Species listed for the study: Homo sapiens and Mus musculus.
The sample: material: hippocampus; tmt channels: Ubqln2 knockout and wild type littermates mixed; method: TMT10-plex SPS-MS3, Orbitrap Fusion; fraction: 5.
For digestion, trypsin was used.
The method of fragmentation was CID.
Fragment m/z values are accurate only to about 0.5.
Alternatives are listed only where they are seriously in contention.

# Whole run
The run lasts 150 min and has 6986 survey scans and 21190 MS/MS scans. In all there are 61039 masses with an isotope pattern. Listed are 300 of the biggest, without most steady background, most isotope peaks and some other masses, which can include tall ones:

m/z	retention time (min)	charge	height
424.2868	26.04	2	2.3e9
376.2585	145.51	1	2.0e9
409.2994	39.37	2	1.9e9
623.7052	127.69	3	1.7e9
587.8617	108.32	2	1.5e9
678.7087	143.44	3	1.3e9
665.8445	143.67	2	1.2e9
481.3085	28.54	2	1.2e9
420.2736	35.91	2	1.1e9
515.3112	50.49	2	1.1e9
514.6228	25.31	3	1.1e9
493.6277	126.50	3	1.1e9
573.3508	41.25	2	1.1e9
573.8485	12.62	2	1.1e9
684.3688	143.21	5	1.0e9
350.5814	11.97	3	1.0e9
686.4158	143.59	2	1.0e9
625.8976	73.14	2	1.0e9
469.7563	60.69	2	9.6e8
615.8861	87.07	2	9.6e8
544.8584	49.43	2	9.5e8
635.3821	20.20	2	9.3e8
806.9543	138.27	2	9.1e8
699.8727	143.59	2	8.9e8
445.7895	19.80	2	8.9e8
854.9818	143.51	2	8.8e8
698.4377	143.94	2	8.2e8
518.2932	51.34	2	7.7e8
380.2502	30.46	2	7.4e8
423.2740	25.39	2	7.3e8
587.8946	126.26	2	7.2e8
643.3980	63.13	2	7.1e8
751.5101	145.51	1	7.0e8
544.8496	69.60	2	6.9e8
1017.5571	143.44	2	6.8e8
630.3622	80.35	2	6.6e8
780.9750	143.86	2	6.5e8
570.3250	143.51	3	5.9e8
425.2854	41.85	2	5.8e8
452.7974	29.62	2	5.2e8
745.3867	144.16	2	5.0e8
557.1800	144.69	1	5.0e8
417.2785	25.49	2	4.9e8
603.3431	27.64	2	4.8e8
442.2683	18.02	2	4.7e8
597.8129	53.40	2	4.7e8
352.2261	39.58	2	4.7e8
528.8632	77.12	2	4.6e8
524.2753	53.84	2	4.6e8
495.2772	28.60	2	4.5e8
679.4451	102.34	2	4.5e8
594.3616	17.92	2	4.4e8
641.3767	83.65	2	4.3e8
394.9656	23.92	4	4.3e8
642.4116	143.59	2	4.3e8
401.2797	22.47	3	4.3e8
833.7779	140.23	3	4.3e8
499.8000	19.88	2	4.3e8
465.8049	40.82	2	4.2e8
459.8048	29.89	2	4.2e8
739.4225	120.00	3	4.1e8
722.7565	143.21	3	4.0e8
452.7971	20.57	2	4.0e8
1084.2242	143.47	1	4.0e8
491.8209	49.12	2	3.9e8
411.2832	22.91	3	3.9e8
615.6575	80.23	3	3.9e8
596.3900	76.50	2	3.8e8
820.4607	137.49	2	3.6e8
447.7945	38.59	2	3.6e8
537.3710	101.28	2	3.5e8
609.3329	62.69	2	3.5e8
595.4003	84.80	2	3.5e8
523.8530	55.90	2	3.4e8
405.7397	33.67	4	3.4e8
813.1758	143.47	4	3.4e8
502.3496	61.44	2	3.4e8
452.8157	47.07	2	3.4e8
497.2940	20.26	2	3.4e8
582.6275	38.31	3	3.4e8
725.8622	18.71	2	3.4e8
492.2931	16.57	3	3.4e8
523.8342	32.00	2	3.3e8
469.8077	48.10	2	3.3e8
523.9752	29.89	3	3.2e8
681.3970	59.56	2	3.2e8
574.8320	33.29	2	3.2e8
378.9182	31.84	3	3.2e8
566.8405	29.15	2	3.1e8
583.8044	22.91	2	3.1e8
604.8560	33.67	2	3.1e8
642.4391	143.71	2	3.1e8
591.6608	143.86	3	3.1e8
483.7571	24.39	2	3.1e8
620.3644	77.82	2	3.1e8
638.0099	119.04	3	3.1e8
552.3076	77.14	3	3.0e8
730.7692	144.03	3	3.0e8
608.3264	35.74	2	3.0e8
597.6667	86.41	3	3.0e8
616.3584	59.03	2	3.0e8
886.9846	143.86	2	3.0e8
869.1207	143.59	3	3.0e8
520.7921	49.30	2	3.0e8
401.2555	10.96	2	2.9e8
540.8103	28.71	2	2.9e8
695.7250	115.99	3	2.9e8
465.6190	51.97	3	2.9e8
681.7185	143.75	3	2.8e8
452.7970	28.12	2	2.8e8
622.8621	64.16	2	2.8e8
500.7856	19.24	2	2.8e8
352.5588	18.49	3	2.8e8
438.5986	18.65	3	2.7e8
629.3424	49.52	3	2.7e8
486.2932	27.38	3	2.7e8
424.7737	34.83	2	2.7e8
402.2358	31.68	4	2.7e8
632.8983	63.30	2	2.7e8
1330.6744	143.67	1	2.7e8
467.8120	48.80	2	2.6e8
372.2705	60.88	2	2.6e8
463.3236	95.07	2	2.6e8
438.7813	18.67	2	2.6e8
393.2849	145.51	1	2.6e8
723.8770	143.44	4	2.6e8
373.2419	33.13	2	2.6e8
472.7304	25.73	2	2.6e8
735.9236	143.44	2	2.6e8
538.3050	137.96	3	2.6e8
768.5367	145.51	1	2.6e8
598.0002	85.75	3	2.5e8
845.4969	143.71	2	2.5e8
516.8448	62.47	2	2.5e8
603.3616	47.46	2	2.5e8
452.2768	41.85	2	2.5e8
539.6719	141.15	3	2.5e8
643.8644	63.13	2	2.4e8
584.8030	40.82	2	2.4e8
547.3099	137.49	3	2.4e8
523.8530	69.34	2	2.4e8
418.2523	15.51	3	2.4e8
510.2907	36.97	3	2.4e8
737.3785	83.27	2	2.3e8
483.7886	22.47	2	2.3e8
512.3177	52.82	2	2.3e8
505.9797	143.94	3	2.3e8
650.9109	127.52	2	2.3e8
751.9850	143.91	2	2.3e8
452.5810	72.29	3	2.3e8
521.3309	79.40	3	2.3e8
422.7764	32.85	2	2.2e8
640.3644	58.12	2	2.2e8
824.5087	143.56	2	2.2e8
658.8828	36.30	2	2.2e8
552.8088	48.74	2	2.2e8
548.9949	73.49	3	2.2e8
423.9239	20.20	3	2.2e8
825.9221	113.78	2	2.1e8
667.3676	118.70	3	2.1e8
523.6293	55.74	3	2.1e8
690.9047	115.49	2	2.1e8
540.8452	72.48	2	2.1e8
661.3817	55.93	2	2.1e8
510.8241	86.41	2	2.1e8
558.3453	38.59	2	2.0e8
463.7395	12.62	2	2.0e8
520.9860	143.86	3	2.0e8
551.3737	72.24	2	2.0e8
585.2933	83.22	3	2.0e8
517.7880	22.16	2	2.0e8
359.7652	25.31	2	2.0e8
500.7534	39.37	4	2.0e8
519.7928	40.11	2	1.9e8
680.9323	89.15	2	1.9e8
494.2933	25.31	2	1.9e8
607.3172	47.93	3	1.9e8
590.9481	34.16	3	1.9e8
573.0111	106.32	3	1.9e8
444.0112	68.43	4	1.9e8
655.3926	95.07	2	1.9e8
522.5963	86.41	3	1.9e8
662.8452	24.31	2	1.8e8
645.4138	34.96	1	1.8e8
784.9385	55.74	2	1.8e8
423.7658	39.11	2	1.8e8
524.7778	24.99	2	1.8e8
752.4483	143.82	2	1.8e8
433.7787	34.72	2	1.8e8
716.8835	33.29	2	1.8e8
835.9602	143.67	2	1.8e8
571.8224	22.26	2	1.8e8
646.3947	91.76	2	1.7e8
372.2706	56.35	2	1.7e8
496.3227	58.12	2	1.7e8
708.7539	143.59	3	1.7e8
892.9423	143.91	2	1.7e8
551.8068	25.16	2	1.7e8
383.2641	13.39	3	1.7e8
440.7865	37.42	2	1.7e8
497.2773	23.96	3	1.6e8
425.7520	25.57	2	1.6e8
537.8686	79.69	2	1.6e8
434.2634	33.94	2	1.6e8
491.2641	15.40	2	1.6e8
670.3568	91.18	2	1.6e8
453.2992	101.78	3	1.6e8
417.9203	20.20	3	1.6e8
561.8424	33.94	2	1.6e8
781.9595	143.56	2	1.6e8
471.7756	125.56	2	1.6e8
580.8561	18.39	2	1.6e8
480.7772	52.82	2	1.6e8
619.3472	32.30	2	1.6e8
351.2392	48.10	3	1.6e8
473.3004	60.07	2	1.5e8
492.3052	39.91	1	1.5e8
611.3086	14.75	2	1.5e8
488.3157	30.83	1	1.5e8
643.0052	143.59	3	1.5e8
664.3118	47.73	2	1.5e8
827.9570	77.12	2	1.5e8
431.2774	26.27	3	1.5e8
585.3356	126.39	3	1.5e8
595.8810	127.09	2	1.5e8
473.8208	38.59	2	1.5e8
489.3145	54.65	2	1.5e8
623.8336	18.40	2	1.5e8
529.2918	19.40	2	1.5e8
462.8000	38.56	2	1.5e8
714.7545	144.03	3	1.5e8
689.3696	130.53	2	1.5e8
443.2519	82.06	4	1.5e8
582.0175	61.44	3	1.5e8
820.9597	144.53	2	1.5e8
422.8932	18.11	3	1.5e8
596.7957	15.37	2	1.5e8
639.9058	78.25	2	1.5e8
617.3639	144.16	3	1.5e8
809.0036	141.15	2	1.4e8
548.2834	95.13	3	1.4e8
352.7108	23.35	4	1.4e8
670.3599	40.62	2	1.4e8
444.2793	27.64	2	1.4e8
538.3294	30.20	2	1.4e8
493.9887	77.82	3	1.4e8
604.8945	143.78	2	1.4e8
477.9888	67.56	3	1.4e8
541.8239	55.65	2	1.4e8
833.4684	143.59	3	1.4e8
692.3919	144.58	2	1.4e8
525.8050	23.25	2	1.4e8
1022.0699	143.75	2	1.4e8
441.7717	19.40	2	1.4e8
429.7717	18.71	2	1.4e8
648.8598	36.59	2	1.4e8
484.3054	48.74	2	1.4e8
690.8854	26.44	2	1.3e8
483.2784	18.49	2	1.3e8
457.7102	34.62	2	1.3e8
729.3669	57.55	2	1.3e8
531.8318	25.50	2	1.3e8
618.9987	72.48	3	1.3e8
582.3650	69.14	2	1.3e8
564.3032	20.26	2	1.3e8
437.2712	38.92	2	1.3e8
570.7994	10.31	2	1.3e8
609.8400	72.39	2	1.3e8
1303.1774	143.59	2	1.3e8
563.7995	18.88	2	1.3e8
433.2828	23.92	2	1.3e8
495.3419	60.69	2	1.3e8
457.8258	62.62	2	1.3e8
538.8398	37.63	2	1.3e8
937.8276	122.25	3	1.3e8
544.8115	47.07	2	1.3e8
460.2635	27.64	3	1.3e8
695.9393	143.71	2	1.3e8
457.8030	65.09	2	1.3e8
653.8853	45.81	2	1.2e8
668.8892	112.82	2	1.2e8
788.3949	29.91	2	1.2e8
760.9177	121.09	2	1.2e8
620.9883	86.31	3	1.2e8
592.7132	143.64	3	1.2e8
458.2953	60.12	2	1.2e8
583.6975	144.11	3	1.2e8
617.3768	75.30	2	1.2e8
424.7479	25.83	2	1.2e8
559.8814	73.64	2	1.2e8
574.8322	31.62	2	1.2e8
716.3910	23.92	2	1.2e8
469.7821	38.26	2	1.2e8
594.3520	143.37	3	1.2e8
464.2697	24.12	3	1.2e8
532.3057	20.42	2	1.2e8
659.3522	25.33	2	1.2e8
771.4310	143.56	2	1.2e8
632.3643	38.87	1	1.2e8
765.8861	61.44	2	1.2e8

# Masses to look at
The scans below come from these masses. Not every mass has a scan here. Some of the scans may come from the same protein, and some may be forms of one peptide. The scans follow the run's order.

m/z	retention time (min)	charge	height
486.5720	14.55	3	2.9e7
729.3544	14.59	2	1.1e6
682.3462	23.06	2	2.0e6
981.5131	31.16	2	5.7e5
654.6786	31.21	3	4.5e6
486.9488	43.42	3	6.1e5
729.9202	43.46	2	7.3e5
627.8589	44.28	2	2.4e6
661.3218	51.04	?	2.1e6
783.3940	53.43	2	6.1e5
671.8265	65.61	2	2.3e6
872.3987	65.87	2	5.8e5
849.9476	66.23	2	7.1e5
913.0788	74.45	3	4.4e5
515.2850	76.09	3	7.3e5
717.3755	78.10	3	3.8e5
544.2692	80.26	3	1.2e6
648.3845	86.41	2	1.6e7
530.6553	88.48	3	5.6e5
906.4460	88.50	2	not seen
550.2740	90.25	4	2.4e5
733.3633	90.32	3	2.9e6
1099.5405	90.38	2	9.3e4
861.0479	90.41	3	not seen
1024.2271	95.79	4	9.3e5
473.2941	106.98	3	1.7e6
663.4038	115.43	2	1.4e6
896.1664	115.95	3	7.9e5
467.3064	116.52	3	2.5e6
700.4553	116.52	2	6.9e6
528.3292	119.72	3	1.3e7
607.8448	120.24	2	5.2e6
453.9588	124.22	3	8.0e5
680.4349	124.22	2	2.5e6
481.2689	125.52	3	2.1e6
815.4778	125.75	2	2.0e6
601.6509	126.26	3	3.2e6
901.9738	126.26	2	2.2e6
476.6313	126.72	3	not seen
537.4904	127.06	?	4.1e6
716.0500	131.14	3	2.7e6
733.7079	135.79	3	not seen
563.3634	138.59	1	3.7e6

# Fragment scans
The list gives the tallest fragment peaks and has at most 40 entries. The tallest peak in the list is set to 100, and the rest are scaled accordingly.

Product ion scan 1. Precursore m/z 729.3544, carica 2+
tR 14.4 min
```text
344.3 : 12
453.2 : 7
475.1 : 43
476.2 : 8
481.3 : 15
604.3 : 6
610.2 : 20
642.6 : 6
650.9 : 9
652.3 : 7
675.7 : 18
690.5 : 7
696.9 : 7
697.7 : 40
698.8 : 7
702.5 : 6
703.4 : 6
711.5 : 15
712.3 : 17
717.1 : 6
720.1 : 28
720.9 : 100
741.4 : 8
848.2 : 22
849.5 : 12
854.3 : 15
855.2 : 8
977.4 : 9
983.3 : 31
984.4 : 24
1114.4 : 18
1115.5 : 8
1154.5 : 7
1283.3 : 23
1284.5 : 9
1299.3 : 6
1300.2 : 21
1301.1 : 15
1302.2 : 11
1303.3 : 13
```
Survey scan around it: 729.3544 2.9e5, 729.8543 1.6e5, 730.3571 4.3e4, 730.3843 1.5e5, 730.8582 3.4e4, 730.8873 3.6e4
Proposed peptide: [+229.1629]-NHEMLEGNER [99%]
From: Glutamate receptor 2 (Gria2, P23819)
Marked peaks: 475.1 [y4], 604.3 [y5], 717.1 [y6], 848.2 [y7], 977.4 [y8], 1114.4 [y9], 344.3 [b1], 481.3 [b2], 610.2 [b3], 741.4 [b4], 854.3 [b5], 983.3 [b6], 1154.5 [b8], 1283.3 [b9], 453.2 [a2], 720.1 [precursor-H2O^2+], 476.2 [y4 13C], 855.2 [b5 13C], 984.4 [b6 13C], 1115.5 [y9 13C], 1284.5 [b9 13C]

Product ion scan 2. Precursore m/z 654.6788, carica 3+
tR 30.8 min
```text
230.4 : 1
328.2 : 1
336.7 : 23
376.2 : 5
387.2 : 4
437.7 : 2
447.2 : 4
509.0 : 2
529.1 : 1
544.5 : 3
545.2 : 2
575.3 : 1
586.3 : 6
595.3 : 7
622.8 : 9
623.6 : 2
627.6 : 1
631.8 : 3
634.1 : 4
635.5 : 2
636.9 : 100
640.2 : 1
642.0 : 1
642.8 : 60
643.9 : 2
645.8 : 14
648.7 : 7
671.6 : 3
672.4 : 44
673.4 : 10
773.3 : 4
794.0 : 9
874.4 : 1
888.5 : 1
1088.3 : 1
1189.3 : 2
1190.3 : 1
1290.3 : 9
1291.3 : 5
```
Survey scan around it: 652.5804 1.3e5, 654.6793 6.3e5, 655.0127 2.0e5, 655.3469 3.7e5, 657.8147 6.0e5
Proposed peptide: [+229.1629]-QNETADEATTPQAK[+229.1629] [99%]
From: Nucleolar and coiled-body phosphoprotein 1 (Nolc1, E9Q5C9)
Marked peaks: 376.2 [y1], 447.2 [y2], 575.3 [y3], 672.4 [y4], 336.7 [y4^2+], 874.4 [y6], 544.5 [b8^2+], 1189.3 [b9], 1290.3 [b10], 645.8 [b10^2+], 622.8 [y10-NH3^2+], 636.9 [b10-H2O^2+], 794.0 [b13^2+ or y13-H2O^2+], 648.7 [precursor-H2O^3+], 673.4 [y4 13C], 1190.3 [b9 13C], 1291.3 [b10 13C]

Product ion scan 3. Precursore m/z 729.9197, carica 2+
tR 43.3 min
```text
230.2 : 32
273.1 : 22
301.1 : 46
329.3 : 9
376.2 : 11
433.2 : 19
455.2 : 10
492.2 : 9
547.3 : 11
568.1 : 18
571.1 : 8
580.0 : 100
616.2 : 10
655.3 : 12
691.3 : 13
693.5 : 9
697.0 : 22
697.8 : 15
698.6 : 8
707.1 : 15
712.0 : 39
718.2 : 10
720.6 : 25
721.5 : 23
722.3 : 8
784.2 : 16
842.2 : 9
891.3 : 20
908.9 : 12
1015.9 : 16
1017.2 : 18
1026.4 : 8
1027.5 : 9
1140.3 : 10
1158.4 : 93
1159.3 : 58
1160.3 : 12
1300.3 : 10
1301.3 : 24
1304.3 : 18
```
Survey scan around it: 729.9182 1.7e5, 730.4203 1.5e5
Proposed peptide: [+229.1629]-APGLSEQNGK[+229.1629] [99%]
From: Regulating synaptic membrane exocytosis protein 1 (Rims1, Q99NE5)
Marked peaks: 376.2 [y1], 433.2 [y2], 547.3 [y3], 891.3 [y6], 1158.4 [y9], 580.0 [y9^2+], 301.1 [b1], 455.2 [b3], 568.1 [b4], 655.3 [b5], 784.2 [b6], 1026.4 [b8], 273.1 [a1], 720.6 [precursor-H2O^2+], 1159.3 [y9 13C]

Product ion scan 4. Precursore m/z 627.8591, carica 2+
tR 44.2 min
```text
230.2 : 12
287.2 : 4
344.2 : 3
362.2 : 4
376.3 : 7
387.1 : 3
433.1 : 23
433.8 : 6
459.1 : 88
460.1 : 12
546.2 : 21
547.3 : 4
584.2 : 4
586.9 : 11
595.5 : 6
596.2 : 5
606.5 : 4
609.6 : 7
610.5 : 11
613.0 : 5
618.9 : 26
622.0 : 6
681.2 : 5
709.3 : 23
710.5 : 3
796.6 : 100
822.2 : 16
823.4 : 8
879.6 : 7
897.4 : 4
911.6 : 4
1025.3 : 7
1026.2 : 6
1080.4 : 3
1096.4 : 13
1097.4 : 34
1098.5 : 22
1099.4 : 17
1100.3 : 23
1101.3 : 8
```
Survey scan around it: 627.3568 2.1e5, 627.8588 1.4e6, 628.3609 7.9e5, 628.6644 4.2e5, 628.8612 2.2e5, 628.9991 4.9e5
Proposed peptide: [+229.1629]-GGDSYIGK[+229.1629] [99%]
From: Tubby protein (Tub, P50586)
Marked peaks: 376.3 [y1], 433.1 [y2], 796.6 [y5], 911.6 [y6], 287.2 [b1], 344.2 [b2], 459.1 [b3], 822.2 [b6], 681.2 [a5], 546.2 [y3 or b4], 709.3 [b5 or y4], 618.9 [precursor-H2O^2+], 460.1 [b3 13C]

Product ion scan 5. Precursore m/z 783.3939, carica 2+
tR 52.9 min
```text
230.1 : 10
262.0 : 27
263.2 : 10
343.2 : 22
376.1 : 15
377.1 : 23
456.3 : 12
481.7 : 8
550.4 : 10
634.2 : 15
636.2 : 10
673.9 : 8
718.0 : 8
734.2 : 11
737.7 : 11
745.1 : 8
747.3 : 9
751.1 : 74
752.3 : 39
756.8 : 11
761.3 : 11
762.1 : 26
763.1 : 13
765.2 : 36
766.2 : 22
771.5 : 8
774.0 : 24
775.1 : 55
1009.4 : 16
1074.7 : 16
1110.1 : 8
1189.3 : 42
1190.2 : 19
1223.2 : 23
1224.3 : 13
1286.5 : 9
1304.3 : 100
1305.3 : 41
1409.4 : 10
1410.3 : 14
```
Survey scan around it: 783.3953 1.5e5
Proposed peptide: [+229.1629]-ILTC[+57.0215]NGSVDDSR [99%]
From: Muskelin (Mkln1, O89050)
Marked peaks: 262.0 [y2], 377.1 [y3], 1009.4 [y9], 1223.2 [y11], 343.2 [b1], 456.3 [b2], 1074.7 [b8], 1189.3 [b9], 1304.3 [b10], 718.0 [y7-NH3], 1286.5 [b10-H2O], 1190.2 [b9 13C], 1224.3 [y11 13C], 1305.3 [b10 13C]

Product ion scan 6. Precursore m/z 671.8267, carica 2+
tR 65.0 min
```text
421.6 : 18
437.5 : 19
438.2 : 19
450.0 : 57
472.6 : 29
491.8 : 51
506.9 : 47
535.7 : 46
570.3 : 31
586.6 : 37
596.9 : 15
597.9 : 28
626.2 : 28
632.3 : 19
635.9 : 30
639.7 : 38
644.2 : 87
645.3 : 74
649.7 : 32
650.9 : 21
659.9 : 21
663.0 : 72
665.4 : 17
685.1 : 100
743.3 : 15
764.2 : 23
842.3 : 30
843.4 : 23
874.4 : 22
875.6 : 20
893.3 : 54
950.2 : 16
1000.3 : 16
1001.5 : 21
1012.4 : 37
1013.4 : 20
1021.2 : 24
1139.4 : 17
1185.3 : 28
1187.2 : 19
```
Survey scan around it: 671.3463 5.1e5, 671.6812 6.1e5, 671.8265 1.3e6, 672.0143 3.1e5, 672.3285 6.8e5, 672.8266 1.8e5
Proposed peptide: [+229.1629]-TC[+57.0215]C[+57.0215]LEGAFR [95%]
From: Voltage-dependent calcium channel gamma-3 subunit (Cacng3, Q9JJV5)
Marked peaks: 450.0 [y4], 1012.4 [y8], 506.9 [y8^2+], 764.2 [b4], 893.3 [b5], 950.2 [b6], 1021.2 [b7], 663.0 [precursor-H2O^2+], 1013.4 [y8 13C]

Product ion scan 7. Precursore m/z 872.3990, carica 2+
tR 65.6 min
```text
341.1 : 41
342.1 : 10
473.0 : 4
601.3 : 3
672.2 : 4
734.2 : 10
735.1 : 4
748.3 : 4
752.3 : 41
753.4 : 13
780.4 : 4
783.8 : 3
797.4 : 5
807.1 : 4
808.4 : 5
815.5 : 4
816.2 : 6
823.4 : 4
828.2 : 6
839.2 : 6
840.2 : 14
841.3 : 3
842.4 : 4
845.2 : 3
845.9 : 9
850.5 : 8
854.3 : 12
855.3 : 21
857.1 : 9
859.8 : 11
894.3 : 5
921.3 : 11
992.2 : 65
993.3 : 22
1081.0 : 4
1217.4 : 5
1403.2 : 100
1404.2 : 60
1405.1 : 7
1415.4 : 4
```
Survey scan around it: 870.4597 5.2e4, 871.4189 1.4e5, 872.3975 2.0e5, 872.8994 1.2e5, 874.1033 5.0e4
Proposed peptide: [+229.1629]-DMMNEAAPQDAPPQ [90%]
From: Integrin alpha-M (Itgam, P05555)
Marked peaks: 341.1 [y3], 752.3 [y7], 823.4 [y8], 894.3 [y9], 921.3 [b6], 992.2 [b7], 1217.4 [b9], 734.2 [y7-H2O], 735.1 [y7-H2O 13C], 753.4 [y7 13C], 993.3 [b7 13C]

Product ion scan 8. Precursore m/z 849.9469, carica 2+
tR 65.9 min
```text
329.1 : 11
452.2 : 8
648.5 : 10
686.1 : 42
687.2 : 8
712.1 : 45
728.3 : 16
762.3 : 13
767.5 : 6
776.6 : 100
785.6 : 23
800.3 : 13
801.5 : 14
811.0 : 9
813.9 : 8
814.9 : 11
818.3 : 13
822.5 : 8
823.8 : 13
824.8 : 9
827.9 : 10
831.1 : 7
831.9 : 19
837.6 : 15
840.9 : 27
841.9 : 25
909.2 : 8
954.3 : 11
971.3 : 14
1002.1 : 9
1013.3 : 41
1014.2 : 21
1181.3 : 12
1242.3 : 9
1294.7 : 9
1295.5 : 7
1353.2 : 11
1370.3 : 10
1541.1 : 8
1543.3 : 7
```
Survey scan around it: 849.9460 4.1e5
Proposed peptide: [+229.1629]-VQGGDREPLLQEE [99%]
From: RING finger protein 112 (Rnf112, Q96DY5)
Marked peaks: 728.3 [y6], 1013.3 [y8], 1242.3 [y11], 1370.3 [y12], 329.1 [b1], 686.1 [b5], 971.3 [b7], 1181.3 [b9], 1294.7 [b10], 712.1 [b11^2+], 776.6 [b12^2+], 954.3 [b7-NH3], 767.5 [b12-H2O^2+], 840.9 [precursor-H2O^2+], 687.2 [b5 13C], 1014.2 [y8 13C], 1295.5 [b10 13C]

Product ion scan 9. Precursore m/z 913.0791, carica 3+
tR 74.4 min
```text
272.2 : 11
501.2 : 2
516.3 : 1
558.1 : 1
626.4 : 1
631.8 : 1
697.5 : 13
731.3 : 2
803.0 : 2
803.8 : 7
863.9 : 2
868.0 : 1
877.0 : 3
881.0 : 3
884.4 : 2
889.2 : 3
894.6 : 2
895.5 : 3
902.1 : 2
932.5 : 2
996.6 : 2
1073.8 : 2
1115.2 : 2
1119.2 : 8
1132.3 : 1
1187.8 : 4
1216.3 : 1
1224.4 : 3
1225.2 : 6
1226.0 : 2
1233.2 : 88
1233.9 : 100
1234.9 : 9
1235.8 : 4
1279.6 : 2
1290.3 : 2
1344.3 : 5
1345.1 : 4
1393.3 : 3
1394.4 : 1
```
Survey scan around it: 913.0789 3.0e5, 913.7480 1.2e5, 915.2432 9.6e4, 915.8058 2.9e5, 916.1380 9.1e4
Proposed peptide: [+229.1629]-RVSVC[+57.0215]AETFNPDEEEEDNDPR [99%]
From: cAMP-dependent protein kinase type II-alpha regulatory subunit (Prkar2a, P12367)
Marked peaks: 272.2 [y2], 1344.3 [y11], 902.1 [b6], 1393.3 [b10], 697.5 [b10^2+], 932.5 [b14^2+], 1119.2 [b17^2+], 1233.9 [b19^2+], 1224.4 [b19-H2O^2+], 1345.1 [y11 13C], 1394.4 [b10 13C]

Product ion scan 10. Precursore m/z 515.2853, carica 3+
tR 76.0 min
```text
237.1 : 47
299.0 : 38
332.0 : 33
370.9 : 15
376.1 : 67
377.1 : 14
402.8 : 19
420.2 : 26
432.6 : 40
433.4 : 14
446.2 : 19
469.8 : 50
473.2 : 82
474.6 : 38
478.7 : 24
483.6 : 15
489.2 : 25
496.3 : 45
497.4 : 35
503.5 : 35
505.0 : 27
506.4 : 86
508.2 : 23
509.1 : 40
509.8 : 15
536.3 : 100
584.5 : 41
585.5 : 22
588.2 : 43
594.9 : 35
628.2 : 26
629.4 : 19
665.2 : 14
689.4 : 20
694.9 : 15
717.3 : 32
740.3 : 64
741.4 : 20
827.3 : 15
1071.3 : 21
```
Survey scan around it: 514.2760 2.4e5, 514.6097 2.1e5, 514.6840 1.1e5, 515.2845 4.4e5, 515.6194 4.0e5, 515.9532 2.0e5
Proposed peptide: [+229.1629]-AYYISEDPK[+229.1629] [99%]
From: Diacylglycerol kinase theta (Dgkq, Q6P5E8)
Marked peaks: 376.1 [y1], 473.2 [y2], 237.1 [y2^2+], 588.2 [y3], 717.3 [y4], 402.8 [y5^2+], 740.3 [b4], 370.9 [b4^2+], 827.3 [b5], 478.7 [b6^2+], 1071.3 [b7], 536.3 [b7^2+], 584.5 [b8^2+], 446.2 [b2-H2O], 469.8 [b6-H2O^2+], 509.1 [precursor-H2O^3+], 377.1 [y1 13C], 741.4 [b4 13C]

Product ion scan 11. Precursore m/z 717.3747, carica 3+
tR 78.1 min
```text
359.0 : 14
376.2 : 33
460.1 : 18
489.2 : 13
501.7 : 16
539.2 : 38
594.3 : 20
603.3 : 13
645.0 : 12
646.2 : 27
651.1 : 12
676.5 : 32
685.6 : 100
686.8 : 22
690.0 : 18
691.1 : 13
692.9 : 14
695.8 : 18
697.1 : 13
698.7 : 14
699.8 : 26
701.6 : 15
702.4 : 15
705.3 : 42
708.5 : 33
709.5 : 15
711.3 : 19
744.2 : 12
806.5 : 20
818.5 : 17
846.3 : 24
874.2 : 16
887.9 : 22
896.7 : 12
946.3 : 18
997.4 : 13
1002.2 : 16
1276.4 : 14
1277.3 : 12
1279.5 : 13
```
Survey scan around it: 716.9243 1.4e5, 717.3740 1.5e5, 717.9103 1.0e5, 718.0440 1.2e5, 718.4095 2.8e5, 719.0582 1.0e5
Proposed peptide: [+229.1629]-ETPPGYAGLC[+57.0215]QAHYK[+229.1629] [99%]
From: E3 ubiquitin-protein ligase RNF31 (Rnf31, Q924T7)
Marked peaks: 376.2 [y1], 539.2 [y2], 676.5 [y3], 603.3 [y8^2+], 1276.4 [y9], 896.7 [y14^2+], 359.0 [b1], 460.1 [b2], 874.2 [b6], 1002.2 [b8], 501.7 [b8^2+], 806.5 [b13^2+], 846.3 [y13^2+ or a6], 1277.3 [y9 13C]

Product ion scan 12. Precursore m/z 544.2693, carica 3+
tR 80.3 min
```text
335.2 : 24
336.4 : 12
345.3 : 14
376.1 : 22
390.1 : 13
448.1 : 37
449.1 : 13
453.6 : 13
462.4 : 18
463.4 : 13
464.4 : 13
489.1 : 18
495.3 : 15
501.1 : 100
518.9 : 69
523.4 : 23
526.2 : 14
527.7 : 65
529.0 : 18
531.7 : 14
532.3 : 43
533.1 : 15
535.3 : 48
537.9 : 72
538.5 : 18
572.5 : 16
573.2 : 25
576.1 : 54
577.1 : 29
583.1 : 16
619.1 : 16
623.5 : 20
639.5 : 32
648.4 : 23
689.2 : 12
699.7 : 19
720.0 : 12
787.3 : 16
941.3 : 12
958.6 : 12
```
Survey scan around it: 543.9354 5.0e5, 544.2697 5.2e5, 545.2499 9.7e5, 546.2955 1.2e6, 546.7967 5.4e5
Proposed peptide: unassigned

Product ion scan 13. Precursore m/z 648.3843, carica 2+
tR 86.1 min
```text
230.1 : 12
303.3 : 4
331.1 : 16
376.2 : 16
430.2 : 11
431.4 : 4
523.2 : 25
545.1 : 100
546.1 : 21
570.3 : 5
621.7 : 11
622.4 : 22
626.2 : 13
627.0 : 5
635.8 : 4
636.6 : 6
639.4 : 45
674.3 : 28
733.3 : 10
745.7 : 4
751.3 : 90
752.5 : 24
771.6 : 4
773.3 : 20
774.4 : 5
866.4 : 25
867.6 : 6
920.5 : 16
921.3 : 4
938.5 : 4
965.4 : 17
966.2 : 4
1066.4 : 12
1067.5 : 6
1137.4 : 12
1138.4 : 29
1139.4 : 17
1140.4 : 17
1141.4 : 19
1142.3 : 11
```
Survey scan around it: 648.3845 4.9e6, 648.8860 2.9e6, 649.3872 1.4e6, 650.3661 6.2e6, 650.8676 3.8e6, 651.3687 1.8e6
Proposed peptide: [+229.1629]-TVDEVFK[+229.1629] [99%]
From: Inactive phospholipase C-like protein 2 (Plcl2, Q8K394)
Marked peaks: 376.2 [y1], 523.2 [y2], 622.4 [y3], 751.3 [y4], 866.4 [y5], 965.4 [y6], 331.1 [b1], 430.2 [b2], 545.1 [b3], 674.3 [b4], 773.3 [b5], 920.5 [b6], 733.3 [y4-H2O], 639.4 [precursor-H2O^2+], 431.4 [b2 13C], 546.1 [b3 13C], 774.4 [b5 13C], 921.3 [b6 13C], 966.2 [y6 13C]

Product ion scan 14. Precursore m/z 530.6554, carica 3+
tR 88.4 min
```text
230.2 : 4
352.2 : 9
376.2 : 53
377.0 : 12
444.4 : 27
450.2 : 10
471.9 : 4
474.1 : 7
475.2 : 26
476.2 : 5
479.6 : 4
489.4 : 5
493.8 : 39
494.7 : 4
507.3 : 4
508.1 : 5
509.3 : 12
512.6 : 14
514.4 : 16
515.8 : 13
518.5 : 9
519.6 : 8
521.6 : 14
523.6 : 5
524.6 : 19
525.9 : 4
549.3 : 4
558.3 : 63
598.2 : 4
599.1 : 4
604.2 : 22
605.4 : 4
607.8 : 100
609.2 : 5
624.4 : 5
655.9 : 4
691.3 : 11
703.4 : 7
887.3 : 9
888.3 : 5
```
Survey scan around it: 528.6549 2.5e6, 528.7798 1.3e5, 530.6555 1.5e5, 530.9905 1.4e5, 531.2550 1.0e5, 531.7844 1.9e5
Proposed peptide: [+229.1629]-STSVSPVVEVK[+229.1629] [99%]
From: SH3 domain-binding protein 4 (Sh3bp4, Q921I6)
Marked peaks: 376.2 [y1], 475.2 [y2], 703.4 [y4], 352.2 [y4^2+], 450.2 [y6^2+], 691.3 [b5], 887.3 [b7], 444.4 [b7^2+], 558.3 [b9^2+], 607.8 [b10^2+], 549.3 [b9-H2O^2+], 493.8 [b8^2+ or y7^2+], 604.2 [y3 or b4], 524.6 [precursor-H2O^3+], 377.0 [y1 13C], 476.2 [y2 13C], 888.3 [b7 13C]

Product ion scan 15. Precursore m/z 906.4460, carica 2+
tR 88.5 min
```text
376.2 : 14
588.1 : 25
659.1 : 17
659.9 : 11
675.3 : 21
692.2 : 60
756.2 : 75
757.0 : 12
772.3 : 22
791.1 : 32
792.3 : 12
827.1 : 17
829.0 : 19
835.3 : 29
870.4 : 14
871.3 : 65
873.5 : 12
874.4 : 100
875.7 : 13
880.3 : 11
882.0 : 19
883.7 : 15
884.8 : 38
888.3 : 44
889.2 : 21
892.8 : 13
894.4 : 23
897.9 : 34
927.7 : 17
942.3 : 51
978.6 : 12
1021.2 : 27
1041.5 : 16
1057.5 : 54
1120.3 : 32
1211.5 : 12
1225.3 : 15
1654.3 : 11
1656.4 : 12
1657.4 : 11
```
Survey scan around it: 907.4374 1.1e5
Proposed peptide: [+229.1629]-DTMDVWC[+57.0215]NGQK[+229.1629] [99%]
From: Fas apoptotic inhibitory molecule 1 (Faim, Q9WUD8)
Marked peaks: 376.2 [y1], 675.3 [y4], 835.3 [y5], 1021.2 [y6], 1120.3 [y7], 692.2 [b4], 791.1 [b5]

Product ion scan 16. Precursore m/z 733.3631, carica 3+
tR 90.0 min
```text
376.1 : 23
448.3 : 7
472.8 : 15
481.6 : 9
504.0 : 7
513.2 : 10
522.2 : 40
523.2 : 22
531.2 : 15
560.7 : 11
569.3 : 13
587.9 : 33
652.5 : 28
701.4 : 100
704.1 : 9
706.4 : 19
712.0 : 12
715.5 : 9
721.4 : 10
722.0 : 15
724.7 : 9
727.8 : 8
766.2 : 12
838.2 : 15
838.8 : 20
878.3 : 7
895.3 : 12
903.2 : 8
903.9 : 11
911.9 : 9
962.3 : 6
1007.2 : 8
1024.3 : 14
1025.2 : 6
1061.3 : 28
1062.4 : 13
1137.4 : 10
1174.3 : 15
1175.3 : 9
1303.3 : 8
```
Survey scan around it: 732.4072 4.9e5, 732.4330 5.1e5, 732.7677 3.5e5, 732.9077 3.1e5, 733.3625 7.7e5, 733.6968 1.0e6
Proposed peptide: [+229.1629]-DVEMGNSVIEENEM[+15.9949]K[+229.1629] [99%]
From: Excitatory amino acid transporter 1 (Slc1a3, P56564)
Marked peaks: 376.1 [y1], 766.2 [y4], 895.3 [y5], 448.3 [y5^2+], 1024.3 [y6], 1137.4 [y7], 569.3 [y7^2+], 704.1 [b4], 962.3 [b7], 481.6 [b7^2+], 1061.3 [b8], 531.2 [b8^2+], 587.9 [b9^2+], 1303.3 [b10], 652.5 [b10^2+], 838.2 [b13^2+], 911.9 [b14^2+], 1007.2 [y6-NH3], 472.8 [b7-H2O^2+], 522.2 [b8-H2O^2+], 1025.2 [y6 13C], 1062.4 [b8 13C]

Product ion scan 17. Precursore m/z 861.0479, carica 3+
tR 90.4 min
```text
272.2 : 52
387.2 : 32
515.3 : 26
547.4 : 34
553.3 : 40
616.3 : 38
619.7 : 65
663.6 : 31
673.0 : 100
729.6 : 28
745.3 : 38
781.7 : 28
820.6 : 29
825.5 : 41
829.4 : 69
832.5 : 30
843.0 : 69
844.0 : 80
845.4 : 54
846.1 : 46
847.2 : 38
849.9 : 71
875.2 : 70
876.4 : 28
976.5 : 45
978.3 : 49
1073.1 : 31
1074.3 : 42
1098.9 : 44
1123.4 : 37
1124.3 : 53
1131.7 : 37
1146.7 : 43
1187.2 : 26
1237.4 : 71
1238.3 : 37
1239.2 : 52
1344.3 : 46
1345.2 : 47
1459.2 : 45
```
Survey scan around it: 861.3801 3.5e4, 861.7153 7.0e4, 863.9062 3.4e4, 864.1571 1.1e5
Relative to scan 9, this peptide measures about 156.09 Da lighter. The peaks in common include scan 9's y2 and y11. Shifted by that mass: that scan's b10 to 1237.4 (b9 here).
Proposed peptide: [+229.1629]-VSVC[+57.0215]AETFNPDEEEEDNDPR [90%]
From: cAMP-dependent protein kinase type II-alpha regulatory subunit (Prkar2a, P12367)
Marked peaks: 272.2 [y2], 387.2 [y3], 616.3 [y5], 745.3 [y6], 1344.3 [y11], 673.0 [y11^2+], 729.6 [y12^2+], 515.3 [b3], 875.2 [b6], 976.5 [b7], 1123.4 [b8], 1237.4 [b9], 876.4 [b6 13C], 1238.3 [b9 13C], 1345.2 [y11 13C]

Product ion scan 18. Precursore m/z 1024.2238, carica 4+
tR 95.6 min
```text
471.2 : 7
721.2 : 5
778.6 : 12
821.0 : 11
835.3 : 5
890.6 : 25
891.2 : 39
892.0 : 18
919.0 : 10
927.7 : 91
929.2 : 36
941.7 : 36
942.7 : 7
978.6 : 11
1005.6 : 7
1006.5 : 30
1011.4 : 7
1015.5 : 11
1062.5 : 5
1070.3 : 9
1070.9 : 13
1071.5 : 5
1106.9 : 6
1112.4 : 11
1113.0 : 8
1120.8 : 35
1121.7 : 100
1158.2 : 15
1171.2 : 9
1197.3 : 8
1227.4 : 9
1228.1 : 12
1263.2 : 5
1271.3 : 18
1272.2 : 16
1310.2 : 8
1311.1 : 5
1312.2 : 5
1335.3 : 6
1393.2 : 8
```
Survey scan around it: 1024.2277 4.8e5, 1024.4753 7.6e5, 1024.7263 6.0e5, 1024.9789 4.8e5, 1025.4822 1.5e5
Proposed peptide: [+229.1629]-QISYNC[+57.0215]SDLDQSNVTEETPEGEEHPVADTENK[+229.1629] [90%]
From: SERPINE1 mRNA-binding protein 1 (Serbp1, Q9CY58)
Marked peaks: 1005.6 [y7], 891.2 [y14^2+], 941.7 [y15^2+], 1070.9 [y17^2+], 1120.8 [y18^2+], 1227.4 [y20^2+], 1271.3 [y21^2+], 1335.3 [y22^2+], 890.6 [y22^3+], 929.2 [y23^3+], 471.2 [b2], 721.2 [b4], 821.0 [b12^2+], 927.7 [b14^2+], 1106.9 [b17^2+], 1112.4 [y18-H2O^2+ or y18-NH3^2+], 1197.3 [b19-H2O^2+ or b8]

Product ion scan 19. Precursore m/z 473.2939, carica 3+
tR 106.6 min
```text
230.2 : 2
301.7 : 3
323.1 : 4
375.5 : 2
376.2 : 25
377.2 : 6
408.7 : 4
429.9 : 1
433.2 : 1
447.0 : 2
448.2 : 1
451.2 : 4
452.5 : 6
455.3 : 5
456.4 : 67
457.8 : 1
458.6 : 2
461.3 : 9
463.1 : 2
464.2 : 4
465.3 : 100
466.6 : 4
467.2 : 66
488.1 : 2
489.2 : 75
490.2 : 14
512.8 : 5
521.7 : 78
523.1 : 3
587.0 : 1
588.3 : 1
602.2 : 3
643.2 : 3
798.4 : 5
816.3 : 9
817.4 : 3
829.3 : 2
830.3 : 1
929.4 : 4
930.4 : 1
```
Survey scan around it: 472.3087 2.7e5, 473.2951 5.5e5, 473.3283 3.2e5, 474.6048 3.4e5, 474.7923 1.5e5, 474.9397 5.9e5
Proposed peptide: [+229.1629]-TEGALDLLK[+229.1629] [80%] or [+229.1629]-TSSDPVLLK[+229.1629] [5%] or something else [15%]
The fragments do not clearly separate these candidates.
From: Transcription elongation factor A protein 3 (Tcea3, P23881), if the peptide is right
Marked peaks for the leading candidate: 376.2 [y1], 489.2 [y2], 602.2 [y3], 301.7 [y3^2+], 451.2 [y6^2+], 816.3 [b6], 408.7 [b6^2+], 929.4 [b7], 465.3 [b7^2+], 521.7 [b8^2+], 798.4 [b6-H2O], 456.4 [b7-H2O^2+], 512.8 [b8-H2O^2+], 467.2 [precursor-H2O^3+], 377.2 [y1 13C], 490.2 [y2 13C], 817.4 [b6 13C], 930.4 [b7 13C]

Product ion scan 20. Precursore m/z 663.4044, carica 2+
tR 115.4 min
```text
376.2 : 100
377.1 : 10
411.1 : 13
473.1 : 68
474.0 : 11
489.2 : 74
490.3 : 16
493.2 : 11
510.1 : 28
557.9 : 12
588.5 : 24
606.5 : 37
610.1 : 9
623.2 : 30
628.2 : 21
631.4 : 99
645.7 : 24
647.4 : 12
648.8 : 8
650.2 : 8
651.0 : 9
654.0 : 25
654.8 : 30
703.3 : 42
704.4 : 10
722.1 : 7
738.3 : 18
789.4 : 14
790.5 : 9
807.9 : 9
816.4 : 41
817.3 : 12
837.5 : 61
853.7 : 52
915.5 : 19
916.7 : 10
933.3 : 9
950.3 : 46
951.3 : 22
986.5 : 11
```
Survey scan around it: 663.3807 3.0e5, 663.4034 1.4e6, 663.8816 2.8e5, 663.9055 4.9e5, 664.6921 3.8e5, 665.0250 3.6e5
Proposed peptide: NPQAVLDVLK[+229.1629] [99%]
From: Serine/threonine-protein kinase PAK 3 (Pak3, Q61036) (or a close relative)
Marked peaks: 376.2 [y1], 489.2 [y2], 703.3 [y4], 816.4 [y5], 915.5 [y6], 986.5 [y7], 557.9 [y8^2+], 606.5 [y9^2+], 411.1 [b4], 510.1 [b5], 623.2 [b6], 738.3 [b7], 950.3 [b9], 493.2 [b5-NH3], 377.1 [y1 13C], 490.3 [y2 13C], 704.4 [y4 13C], 817.3 [y5 13C], 916.7 [y6 13C], 951.3 [b9 13C]

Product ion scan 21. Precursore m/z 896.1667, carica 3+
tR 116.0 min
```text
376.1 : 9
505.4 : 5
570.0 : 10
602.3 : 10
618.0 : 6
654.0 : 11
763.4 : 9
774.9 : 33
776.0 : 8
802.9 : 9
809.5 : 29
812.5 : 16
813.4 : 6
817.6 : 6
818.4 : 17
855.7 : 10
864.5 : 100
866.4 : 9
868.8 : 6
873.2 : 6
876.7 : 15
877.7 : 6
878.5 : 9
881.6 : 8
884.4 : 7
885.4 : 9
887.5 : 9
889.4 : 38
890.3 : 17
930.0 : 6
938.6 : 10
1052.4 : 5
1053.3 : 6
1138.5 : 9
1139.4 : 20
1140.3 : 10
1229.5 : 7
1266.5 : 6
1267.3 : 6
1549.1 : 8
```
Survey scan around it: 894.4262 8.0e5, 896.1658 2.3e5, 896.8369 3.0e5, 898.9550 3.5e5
Proposed peptide: [+229.1629]-TRDPIPTQPALQSYPSSLEK[+229.1629] [99%]
From: E3 ubiquitin-protein ligase RNF31 (Rnf31, Q924T7)
Marked peaks: 376.1 [y1], 505.4 [y2], 889.4 [y6], 1052.4 [y7], 1139.4 [y8], 774.9 [y12^2+], 602.3 [b3], 812.5 [b5], 1138.5 [b8], 654.0 [b10^2+], 818.4 [b13^2+], 570.0 [b8^2+ or y8^2+], 813.4 [b5 13C], 1140.3 [y8 13C]

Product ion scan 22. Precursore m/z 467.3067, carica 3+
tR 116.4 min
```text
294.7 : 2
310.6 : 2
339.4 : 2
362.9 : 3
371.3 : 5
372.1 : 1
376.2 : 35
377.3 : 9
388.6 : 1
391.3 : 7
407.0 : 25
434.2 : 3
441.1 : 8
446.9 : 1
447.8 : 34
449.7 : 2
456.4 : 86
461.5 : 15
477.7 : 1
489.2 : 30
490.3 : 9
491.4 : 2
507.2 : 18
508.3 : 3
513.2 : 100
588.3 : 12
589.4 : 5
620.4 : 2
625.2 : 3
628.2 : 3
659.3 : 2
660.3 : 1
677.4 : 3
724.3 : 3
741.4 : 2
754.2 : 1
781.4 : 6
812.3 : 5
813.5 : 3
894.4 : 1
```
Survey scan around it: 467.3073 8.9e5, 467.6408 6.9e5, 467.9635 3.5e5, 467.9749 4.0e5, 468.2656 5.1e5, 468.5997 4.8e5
Proposed peptide: [+229.1629]-NAVNLAVLK[+229.1629] [99%]
From: Glutamate receptor 2 (Gria2, P23819) (or a close relative)
Marked peaks: 376.2 [y1], 489.2 [y2], 588.3 [y3], 294.7 [y3^2+], 659.3 [y4], 628.2 [b4], 741.4 [b5], 371.3 [b5^2+], 812.3 [b6], 407.0 [b6^2+], 456.4 [b7^2+], 513.2 [b8^2+], 724.3 [b5-NH3], 461.5 [precursor-H2O^3+], 377.3 [y1 13C], 490.3 [y2 13C], 589.4 [y3 13C]

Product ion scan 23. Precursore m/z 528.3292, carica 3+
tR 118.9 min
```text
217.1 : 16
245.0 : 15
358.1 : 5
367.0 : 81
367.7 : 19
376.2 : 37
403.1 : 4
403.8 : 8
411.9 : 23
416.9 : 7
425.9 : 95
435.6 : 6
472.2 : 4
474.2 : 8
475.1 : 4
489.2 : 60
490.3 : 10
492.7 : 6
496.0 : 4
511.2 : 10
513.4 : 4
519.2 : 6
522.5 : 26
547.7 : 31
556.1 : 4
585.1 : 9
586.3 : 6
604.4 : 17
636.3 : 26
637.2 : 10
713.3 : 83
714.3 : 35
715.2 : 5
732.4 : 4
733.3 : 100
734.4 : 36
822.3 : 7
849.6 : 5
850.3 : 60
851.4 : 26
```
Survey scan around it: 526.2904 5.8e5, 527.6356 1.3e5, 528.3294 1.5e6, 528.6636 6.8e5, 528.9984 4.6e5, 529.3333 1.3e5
Proposed peptide: [+229.1629]-ELLQHPFLK[+229.1629] [99%]
From: Serine/threonine-protein kinase PAK 3 (Pak3, Q61036) (or a close relative)
Marked peaks: 376.2 [y1], 489.2 [y2], 245.0 [y2^2+], 636.3 [y3], 733.3 [y4], 367.0 [y4^2+], 435.6 [y5^2+], 556.1 [y7^2+], 585.1 [b3], 713.3 [b4], 850.3 [b5], 425.9 [b5^2+], 474.2 [b6^2+], 547.7 [b7^2+], 604.4 [b8^2+], 522.5 [precursor-H2O^3+], 490.3 [y2 13C], 637.2 [y3 13C], 714.3 [b4 13C], 734.4 [y4 13C], 851.4 [b5 13C]

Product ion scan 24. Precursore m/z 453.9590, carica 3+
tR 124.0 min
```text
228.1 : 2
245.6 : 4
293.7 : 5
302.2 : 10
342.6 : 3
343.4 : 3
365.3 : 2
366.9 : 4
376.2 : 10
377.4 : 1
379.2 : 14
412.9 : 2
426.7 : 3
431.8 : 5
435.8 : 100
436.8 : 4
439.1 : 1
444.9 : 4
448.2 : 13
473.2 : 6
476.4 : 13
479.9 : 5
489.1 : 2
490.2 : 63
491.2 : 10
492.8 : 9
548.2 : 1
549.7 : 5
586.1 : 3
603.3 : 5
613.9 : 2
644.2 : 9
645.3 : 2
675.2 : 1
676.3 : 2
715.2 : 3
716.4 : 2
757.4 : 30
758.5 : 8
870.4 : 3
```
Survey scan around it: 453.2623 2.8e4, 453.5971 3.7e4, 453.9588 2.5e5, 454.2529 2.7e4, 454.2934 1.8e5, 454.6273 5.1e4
Proposed peptide: [+229.1629]-SVIDIINK[+229.1629] [98%]
From: Inactive phospholipase C-like protein 2 (Plcl2, Q8K394)
Marked peaks: 376.2 [y1], 490.2 [y2], 245.6 [y2^2+], 603.3 [y3], 302.2 [y3^2+], 644.2 [b4], 757.4 [b5], 379.2 [b5^2+], 870.4 [b6], 435.8 [b6^2+], 492.8 [b7^2+], 426.7 [b6-H2O^2+], 448.2 [precursor-H2O^3+], 491.2 [y2 13C], 645.3 [b4 13C], 758.5 [b5 13C]

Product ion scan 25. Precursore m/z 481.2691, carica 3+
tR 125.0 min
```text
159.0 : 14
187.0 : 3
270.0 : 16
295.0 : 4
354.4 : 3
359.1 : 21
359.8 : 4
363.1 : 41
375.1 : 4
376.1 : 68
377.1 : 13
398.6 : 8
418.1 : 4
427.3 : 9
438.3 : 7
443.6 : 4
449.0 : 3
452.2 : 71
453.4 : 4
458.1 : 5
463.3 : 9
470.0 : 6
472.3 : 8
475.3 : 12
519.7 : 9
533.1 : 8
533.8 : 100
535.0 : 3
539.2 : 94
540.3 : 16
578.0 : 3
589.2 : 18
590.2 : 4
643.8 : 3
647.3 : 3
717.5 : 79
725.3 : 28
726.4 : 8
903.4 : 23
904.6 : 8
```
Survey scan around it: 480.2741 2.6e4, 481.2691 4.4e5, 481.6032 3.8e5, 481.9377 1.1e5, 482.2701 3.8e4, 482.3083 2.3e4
Proposed peptide: [+229.1629]-DLMQWYK[+229.1629] [98%]
From: Serine/threonine-protein phosphatase 5 (Ppp5c, Q60676)
Marked peaks: 376.1 [y1], 539.2 [y2], 270.0 [y2^2+], 725.3 [y3], 363.1 [y3^2+], 427.3 [y4^2+], 458.1 [b2], 589.2 [b3], 717.5 [b4], 903.4 [b5], 452.2 [b5^2+], 533.8 [b6^2+], 359.1 [b4^2+ or y1-NH3], 475.3 [precursor-H2O^3+], 159.0 [imm. W], 377.1 [y1 13C], 540.3 [y2 13C], 590.2 [b3 13C], 726.4 [y3 13C]

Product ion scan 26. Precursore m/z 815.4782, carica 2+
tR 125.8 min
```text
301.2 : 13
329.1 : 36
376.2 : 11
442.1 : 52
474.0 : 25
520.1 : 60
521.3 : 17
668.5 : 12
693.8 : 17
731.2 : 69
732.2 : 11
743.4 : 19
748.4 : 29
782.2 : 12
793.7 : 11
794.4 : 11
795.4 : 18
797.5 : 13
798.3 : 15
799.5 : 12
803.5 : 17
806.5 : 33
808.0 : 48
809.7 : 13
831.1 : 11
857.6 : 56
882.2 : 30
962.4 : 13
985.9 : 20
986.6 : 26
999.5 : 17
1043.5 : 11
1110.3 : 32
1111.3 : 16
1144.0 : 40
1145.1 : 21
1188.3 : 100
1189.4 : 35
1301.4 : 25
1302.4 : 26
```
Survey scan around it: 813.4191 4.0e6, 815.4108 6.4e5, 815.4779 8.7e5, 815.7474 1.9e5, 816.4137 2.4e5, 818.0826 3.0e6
Proposed peptide: [+229.1629]-VLPEVDLDSGK[+229.1629] [99%]
From: Zinc finger protein 532 (Znf532, Q6NXK2)
Marked peaks: 376.2 [y1], 520.1 [y3], 748.4 [y5], 962.4 [y7], 1188.3 [y9], 1301.4 [y10], 329.1 [b1], 442.1 [b2], 882.2 [b6], 1110.3 [b8], 806.5 [precursor-H2O^2+], 1111.3 [b8 13C], 1189.4 [y9 13C]

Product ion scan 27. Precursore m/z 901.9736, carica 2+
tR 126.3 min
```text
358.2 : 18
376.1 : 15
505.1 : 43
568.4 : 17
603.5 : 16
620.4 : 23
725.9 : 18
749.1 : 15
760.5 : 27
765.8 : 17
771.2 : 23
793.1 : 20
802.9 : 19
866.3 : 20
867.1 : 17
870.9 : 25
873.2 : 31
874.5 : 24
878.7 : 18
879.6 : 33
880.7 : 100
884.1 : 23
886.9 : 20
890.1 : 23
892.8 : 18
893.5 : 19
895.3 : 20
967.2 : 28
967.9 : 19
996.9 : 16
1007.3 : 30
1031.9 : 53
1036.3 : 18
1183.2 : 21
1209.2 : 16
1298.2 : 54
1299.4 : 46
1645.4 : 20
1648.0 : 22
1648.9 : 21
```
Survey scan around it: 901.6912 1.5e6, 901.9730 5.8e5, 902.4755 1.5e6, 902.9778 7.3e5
Proposed peptide: [+229.1629]-QC[+57.0215]IELYFDEK[+229.1629] [99%]
From: Neuropilin and tolloid-like protein 1 (Neto1, Q8R4I7)
Marked peaks: 376.1 [y1], 505.1 [y2], 873.2 [b5], 1036.3 [b6], 1183.2 [b7], 1298.2 [b8], 358.2 [b1 or y1-H2O], 892.8 [precursor-H2O^2+], 1299.4 [b8 13C]

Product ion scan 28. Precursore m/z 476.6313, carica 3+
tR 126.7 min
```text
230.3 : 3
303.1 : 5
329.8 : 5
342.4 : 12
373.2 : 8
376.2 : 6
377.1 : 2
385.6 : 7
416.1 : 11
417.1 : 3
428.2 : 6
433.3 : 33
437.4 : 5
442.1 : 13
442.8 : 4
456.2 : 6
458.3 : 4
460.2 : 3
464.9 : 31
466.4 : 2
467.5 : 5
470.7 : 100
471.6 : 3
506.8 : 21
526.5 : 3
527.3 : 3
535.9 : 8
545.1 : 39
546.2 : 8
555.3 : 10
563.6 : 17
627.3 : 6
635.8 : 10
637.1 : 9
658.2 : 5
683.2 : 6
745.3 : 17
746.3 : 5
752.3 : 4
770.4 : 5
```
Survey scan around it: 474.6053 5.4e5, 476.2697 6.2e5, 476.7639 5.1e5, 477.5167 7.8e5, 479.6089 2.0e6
Proposed peptide: [+229.1629]-LLVQSIELQR [99%]
From: Vam6/Vps39-like protein (Vps39, Q8R5L3)
Marked peaks: 303.1 [y2], 416.1 [y3], 545.1 [y4], 658.2 [y5], 745.3 [y6], 373.2 [y6^2+], 437.4 [y7^2+], 456.2 [b2], 555.3 [b3], 683.2 [b4], 770.4 [b5], 442.1 [b6^2+], 506.8 [b7^2+], 563.6 [b8^2+], 627.3 [b9^2+], 433.3 [b6-H2O^2+], 470.7 [precursor-H2O^3+], 417.1 [y3 13C], 546.2 [y4 13C], 746.3 [y6 13C]

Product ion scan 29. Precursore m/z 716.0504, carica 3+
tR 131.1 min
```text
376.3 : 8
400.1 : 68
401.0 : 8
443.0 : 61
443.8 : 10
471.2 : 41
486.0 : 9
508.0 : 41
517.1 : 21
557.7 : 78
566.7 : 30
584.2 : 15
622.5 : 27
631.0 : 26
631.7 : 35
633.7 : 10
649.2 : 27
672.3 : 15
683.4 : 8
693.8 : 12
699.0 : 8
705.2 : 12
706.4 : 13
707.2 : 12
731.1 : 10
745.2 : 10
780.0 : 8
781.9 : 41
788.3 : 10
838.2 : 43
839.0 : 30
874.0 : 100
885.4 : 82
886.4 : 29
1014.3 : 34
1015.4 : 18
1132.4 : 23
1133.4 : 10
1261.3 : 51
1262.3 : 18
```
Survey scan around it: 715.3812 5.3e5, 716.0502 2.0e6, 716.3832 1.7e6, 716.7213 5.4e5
Proposed peptide: [+229.1629]-TSLDVSNSVEPGFLAPGAR [99%]
From: Neuron navigator 1 (Nav1, Q8CH77)
Marked peaks: 400.1 [y4], 471.2 [y5], 584.2 [y6], 731.1 [y7], 788.3 [y8], 885.4 [y9], 443.0 [y9^2+], 1014.3 [y10], 508.0 [y10^2+], 745.2 [b5], 517.1 [b8^2+], 1132.4 [b9], 566.7 [b9^2+], 631.7 [b10^2+], 781.9 [b13^2+], 838.2 [b14^2+], 874.0 [b15^2+], 557.7 [b9-H2O^2+ or y11^2+], 649.2 [y13-NH3^2+ or y13-H2O^2+], 401.0 [y4 13C], 886.4 [y9 13C], 1133.4 [b9 13C]

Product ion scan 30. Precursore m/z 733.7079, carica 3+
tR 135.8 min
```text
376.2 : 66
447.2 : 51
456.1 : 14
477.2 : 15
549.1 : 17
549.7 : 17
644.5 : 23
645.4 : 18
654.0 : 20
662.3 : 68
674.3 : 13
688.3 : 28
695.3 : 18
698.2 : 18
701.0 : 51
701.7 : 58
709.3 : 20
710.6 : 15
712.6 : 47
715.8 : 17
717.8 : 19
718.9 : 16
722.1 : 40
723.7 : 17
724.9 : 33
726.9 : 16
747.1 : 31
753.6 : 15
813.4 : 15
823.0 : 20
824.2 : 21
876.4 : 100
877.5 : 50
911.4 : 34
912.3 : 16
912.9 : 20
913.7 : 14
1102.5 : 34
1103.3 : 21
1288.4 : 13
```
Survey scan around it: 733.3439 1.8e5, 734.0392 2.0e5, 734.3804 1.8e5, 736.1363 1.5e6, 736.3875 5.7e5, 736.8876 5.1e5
Proposed peptide: [+229.1629]-LQLYEPEWSDDM[+15.9949]AK[+229.1629] [99%]
From: Neuron navigator 1 (Nav1, Q8CH77)
Marked peaks: 376.2 [y1], 447.2 [y2], 709.3 [y4], 824.2 [y5], 911.4 [y6], 456.1 [y6^2+], 549.7 [y7^2+], 662.3 [y9^2+], 726.9 [y10^2+], 876.4 [b5], 1102.5 [b7], 688.3 [b9^2+], 912.9 [b13^2+], 717.8 [y10-H2O^2+], 877.5 [b5 13C], 912.3 [y6 13C], 1103.3 [b7 13C]

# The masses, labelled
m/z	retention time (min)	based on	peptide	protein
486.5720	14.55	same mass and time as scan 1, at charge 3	[+229.1629]-NHEMLEGNER	Gria2
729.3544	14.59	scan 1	[+229.1629]-NHEMLEGNER	Gria2
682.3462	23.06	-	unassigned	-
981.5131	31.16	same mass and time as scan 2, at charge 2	[+229.1629]-QNETADEATTPQAK[+229.1629]	Nolc1
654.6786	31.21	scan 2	[+229.1629]-QNETADEATTPQAK[+229.1629]	Nolc1
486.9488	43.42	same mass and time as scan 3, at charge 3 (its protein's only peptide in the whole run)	[+229.1629]-APGLSEQNGK[+229.1629]	Rims1 (rests on one peptide)
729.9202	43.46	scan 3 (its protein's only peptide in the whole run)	[+229.1629]-APGLSEQNGK[+229.1629]	Rims1 (rests on one peptide)
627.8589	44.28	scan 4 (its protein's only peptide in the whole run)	[+229.1629]-GGDSYIGK[+229.1629]	Tub (rests on one peptide)
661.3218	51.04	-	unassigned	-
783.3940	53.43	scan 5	[+229.1629]-ILTC[+57.0215]NGSVDDSR	Mkln1
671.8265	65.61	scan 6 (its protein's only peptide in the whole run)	[+229.1629]-TC[+57.0215]C[+57.0215]LEGAFR	Cacng3 (rests on one peptide)
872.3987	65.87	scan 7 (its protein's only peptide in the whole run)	[+229.1629]-DMMNEAAPQDAPPQ	Itgam (rests on one peptide)
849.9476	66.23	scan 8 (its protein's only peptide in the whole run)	[+229.1629]-VQGGDREPLLQEE	Rnf112 (rests on one peptide)
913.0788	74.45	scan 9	[+229.1629]-RVSVC[+57.0215]AETFNPDEEEEDNDPR	Prkar2a
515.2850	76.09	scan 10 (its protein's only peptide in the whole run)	[+229.1629]-AYYISEDPK[+229.1629]	Dgkq (rests on one peptide)
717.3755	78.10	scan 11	[+229.1629]-ETPPGYAGLC[+57.0215]QAHYK[+229.1629]	Rnf31
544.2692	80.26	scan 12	unassigned	-
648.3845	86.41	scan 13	[+229.1629]-TVDEVFK[+229.1629]	Plcl2
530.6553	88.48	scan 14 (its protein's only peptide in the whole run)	[+229.1629]-STSVSPVVEVK[+229.1629]	Sh3bp4 (rests on one peptide)
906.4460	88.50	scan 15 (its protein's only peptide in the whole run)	[+229.1629]-DTMDVWC[+57.0215]NGQK[+229.1629]	Faim (rests on one peptide)
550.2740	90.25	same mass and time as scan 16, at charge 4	[+229.1629]-DVEMGNSVIEENEM[+15.9949]K[+229.1629]	Slc1a3
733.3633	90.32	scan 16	[+229.1629]-DVEMGNSVIEENEM[+15.9949]K[+229.1629]	Slc1a3
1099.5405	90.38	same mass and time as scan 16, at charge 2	[+229.1629]-DVEMGNSVIEENEM[+15.9949]K[+229.1629]	Slc1a3
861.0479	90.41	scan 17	[+229.1629]-VSVC[+57.0215]AETFNPDEEEEDNDPR	Prkar2a
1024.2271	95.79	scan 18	[+229.1629]-QISYNC[+57.0215]SDLDQSNVTEETPEGEEHPVADTENK[+229.1629]	Serbp1
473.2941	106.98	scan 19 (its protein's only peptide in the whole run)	[+229.1629]-TEGALDLLK[+229.1629] (uncertain)	Tcea3, if the peptide is right (rests on one peptide)
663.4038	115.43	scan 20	NPQAVLDVLK[+229.1629]	Pak3 (or a close relative)
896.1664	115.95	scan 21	[+229.1629]-TRDPIPTQPALQSYPSSLEK[+229.1629]	Rnf31
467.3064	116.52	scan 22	[+229.1629]-NAVNLAVLK[+229.1629]	Gria2 (or a close relative)
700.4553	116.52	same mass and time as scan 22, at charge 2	[+229.1629]-NAVNLAVLK[+229.1629]	Gria2 (or a close relative)
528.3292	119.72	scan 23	[+229.1629]-ELLQHPFLK[+229.1629]	Pak3 (or a close relative)
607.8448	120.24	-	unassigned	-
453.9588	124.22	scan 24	[+229.1629]-SVIDIINK[+229.1629]	Plcl2
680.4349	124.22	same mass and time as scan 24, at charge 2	[+229.1629]-SVIDIINK[+229.1629]	Plcl2
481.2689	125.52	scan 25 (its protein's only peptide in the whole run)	[+229.1629]-DLMQWYK[+229.1629]	Ppp5c (rests on one peptide)
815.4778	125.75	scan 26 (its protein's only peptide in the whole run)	[+229.1629]-VLPEVDLDSGK[+229.1629]	Znf532 (rests on one peptide)
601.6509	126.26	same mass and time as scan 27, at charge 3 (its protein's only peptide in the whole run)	[+229.1629]-QC[+57.0215]IELYFDEK[+229.1629]	Neto1 (rests on one peptide)
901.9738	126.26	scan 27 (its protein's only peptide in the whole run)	[+229.1629]-QC[+57.0215]IELYFDEK[+229.1629]	Neto1 (rests on one peptide)
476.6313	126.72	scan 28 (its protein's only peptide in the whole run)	[+229.1629]-LLVQSIELQR	Vps39 (rests on one peptide)
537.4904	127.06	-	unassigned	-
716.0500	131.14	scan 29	[+229.1629]-TSLDVSNSVEPGFLAPGAR	Nav1
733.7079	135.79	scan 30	[+229.1629]-LQLYEPEWSDDM[+15.9949]AK[+229.1629]	Nav1
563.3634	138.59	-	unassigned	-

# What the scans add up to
- Scans 1 and 22: 2 peptides of Glutamate receptor 2 (Gria2, P23819). These scans cover residues 432-441 and 765-773 of its 883 residues. 1 of the peptides could also come from a close relative.
- Scans 9 and 17: 2 peptides of cAMP-dependent protein kinase type II-alpha regulatory subunit (Prkar2a, P12367). These scans cover residues 94-114 of its 401 residues.
- Scans 11 and 21: 2 peptides of E3 ubiquitin-protein ligase RNF31 (Rnf31, Q924T7). These scans cover residues 429-448 and 983-997 of its 1066 residues.
- Scans 13 and 24: 2 peptides of Inactive phospholipase C-like protein 2 (Plcl2, Q8K394). These scans cover residues 499-506 and 916-922 of its 1128 residues.
- Scans 20 and 23: 2 peptides of Serine/threonine-protein kinase PAK 3 (Pak3, Q61036). These scans cover residues 130-139 and 527-535 of its 559 residues. Each could also come from a close relative.
- Scans 29 and 30: 2 peptides of Neuron navigator 1 (Nav1, Q8CH77). These scans cover residues 107-120 and 650-668 of its 1875 residues.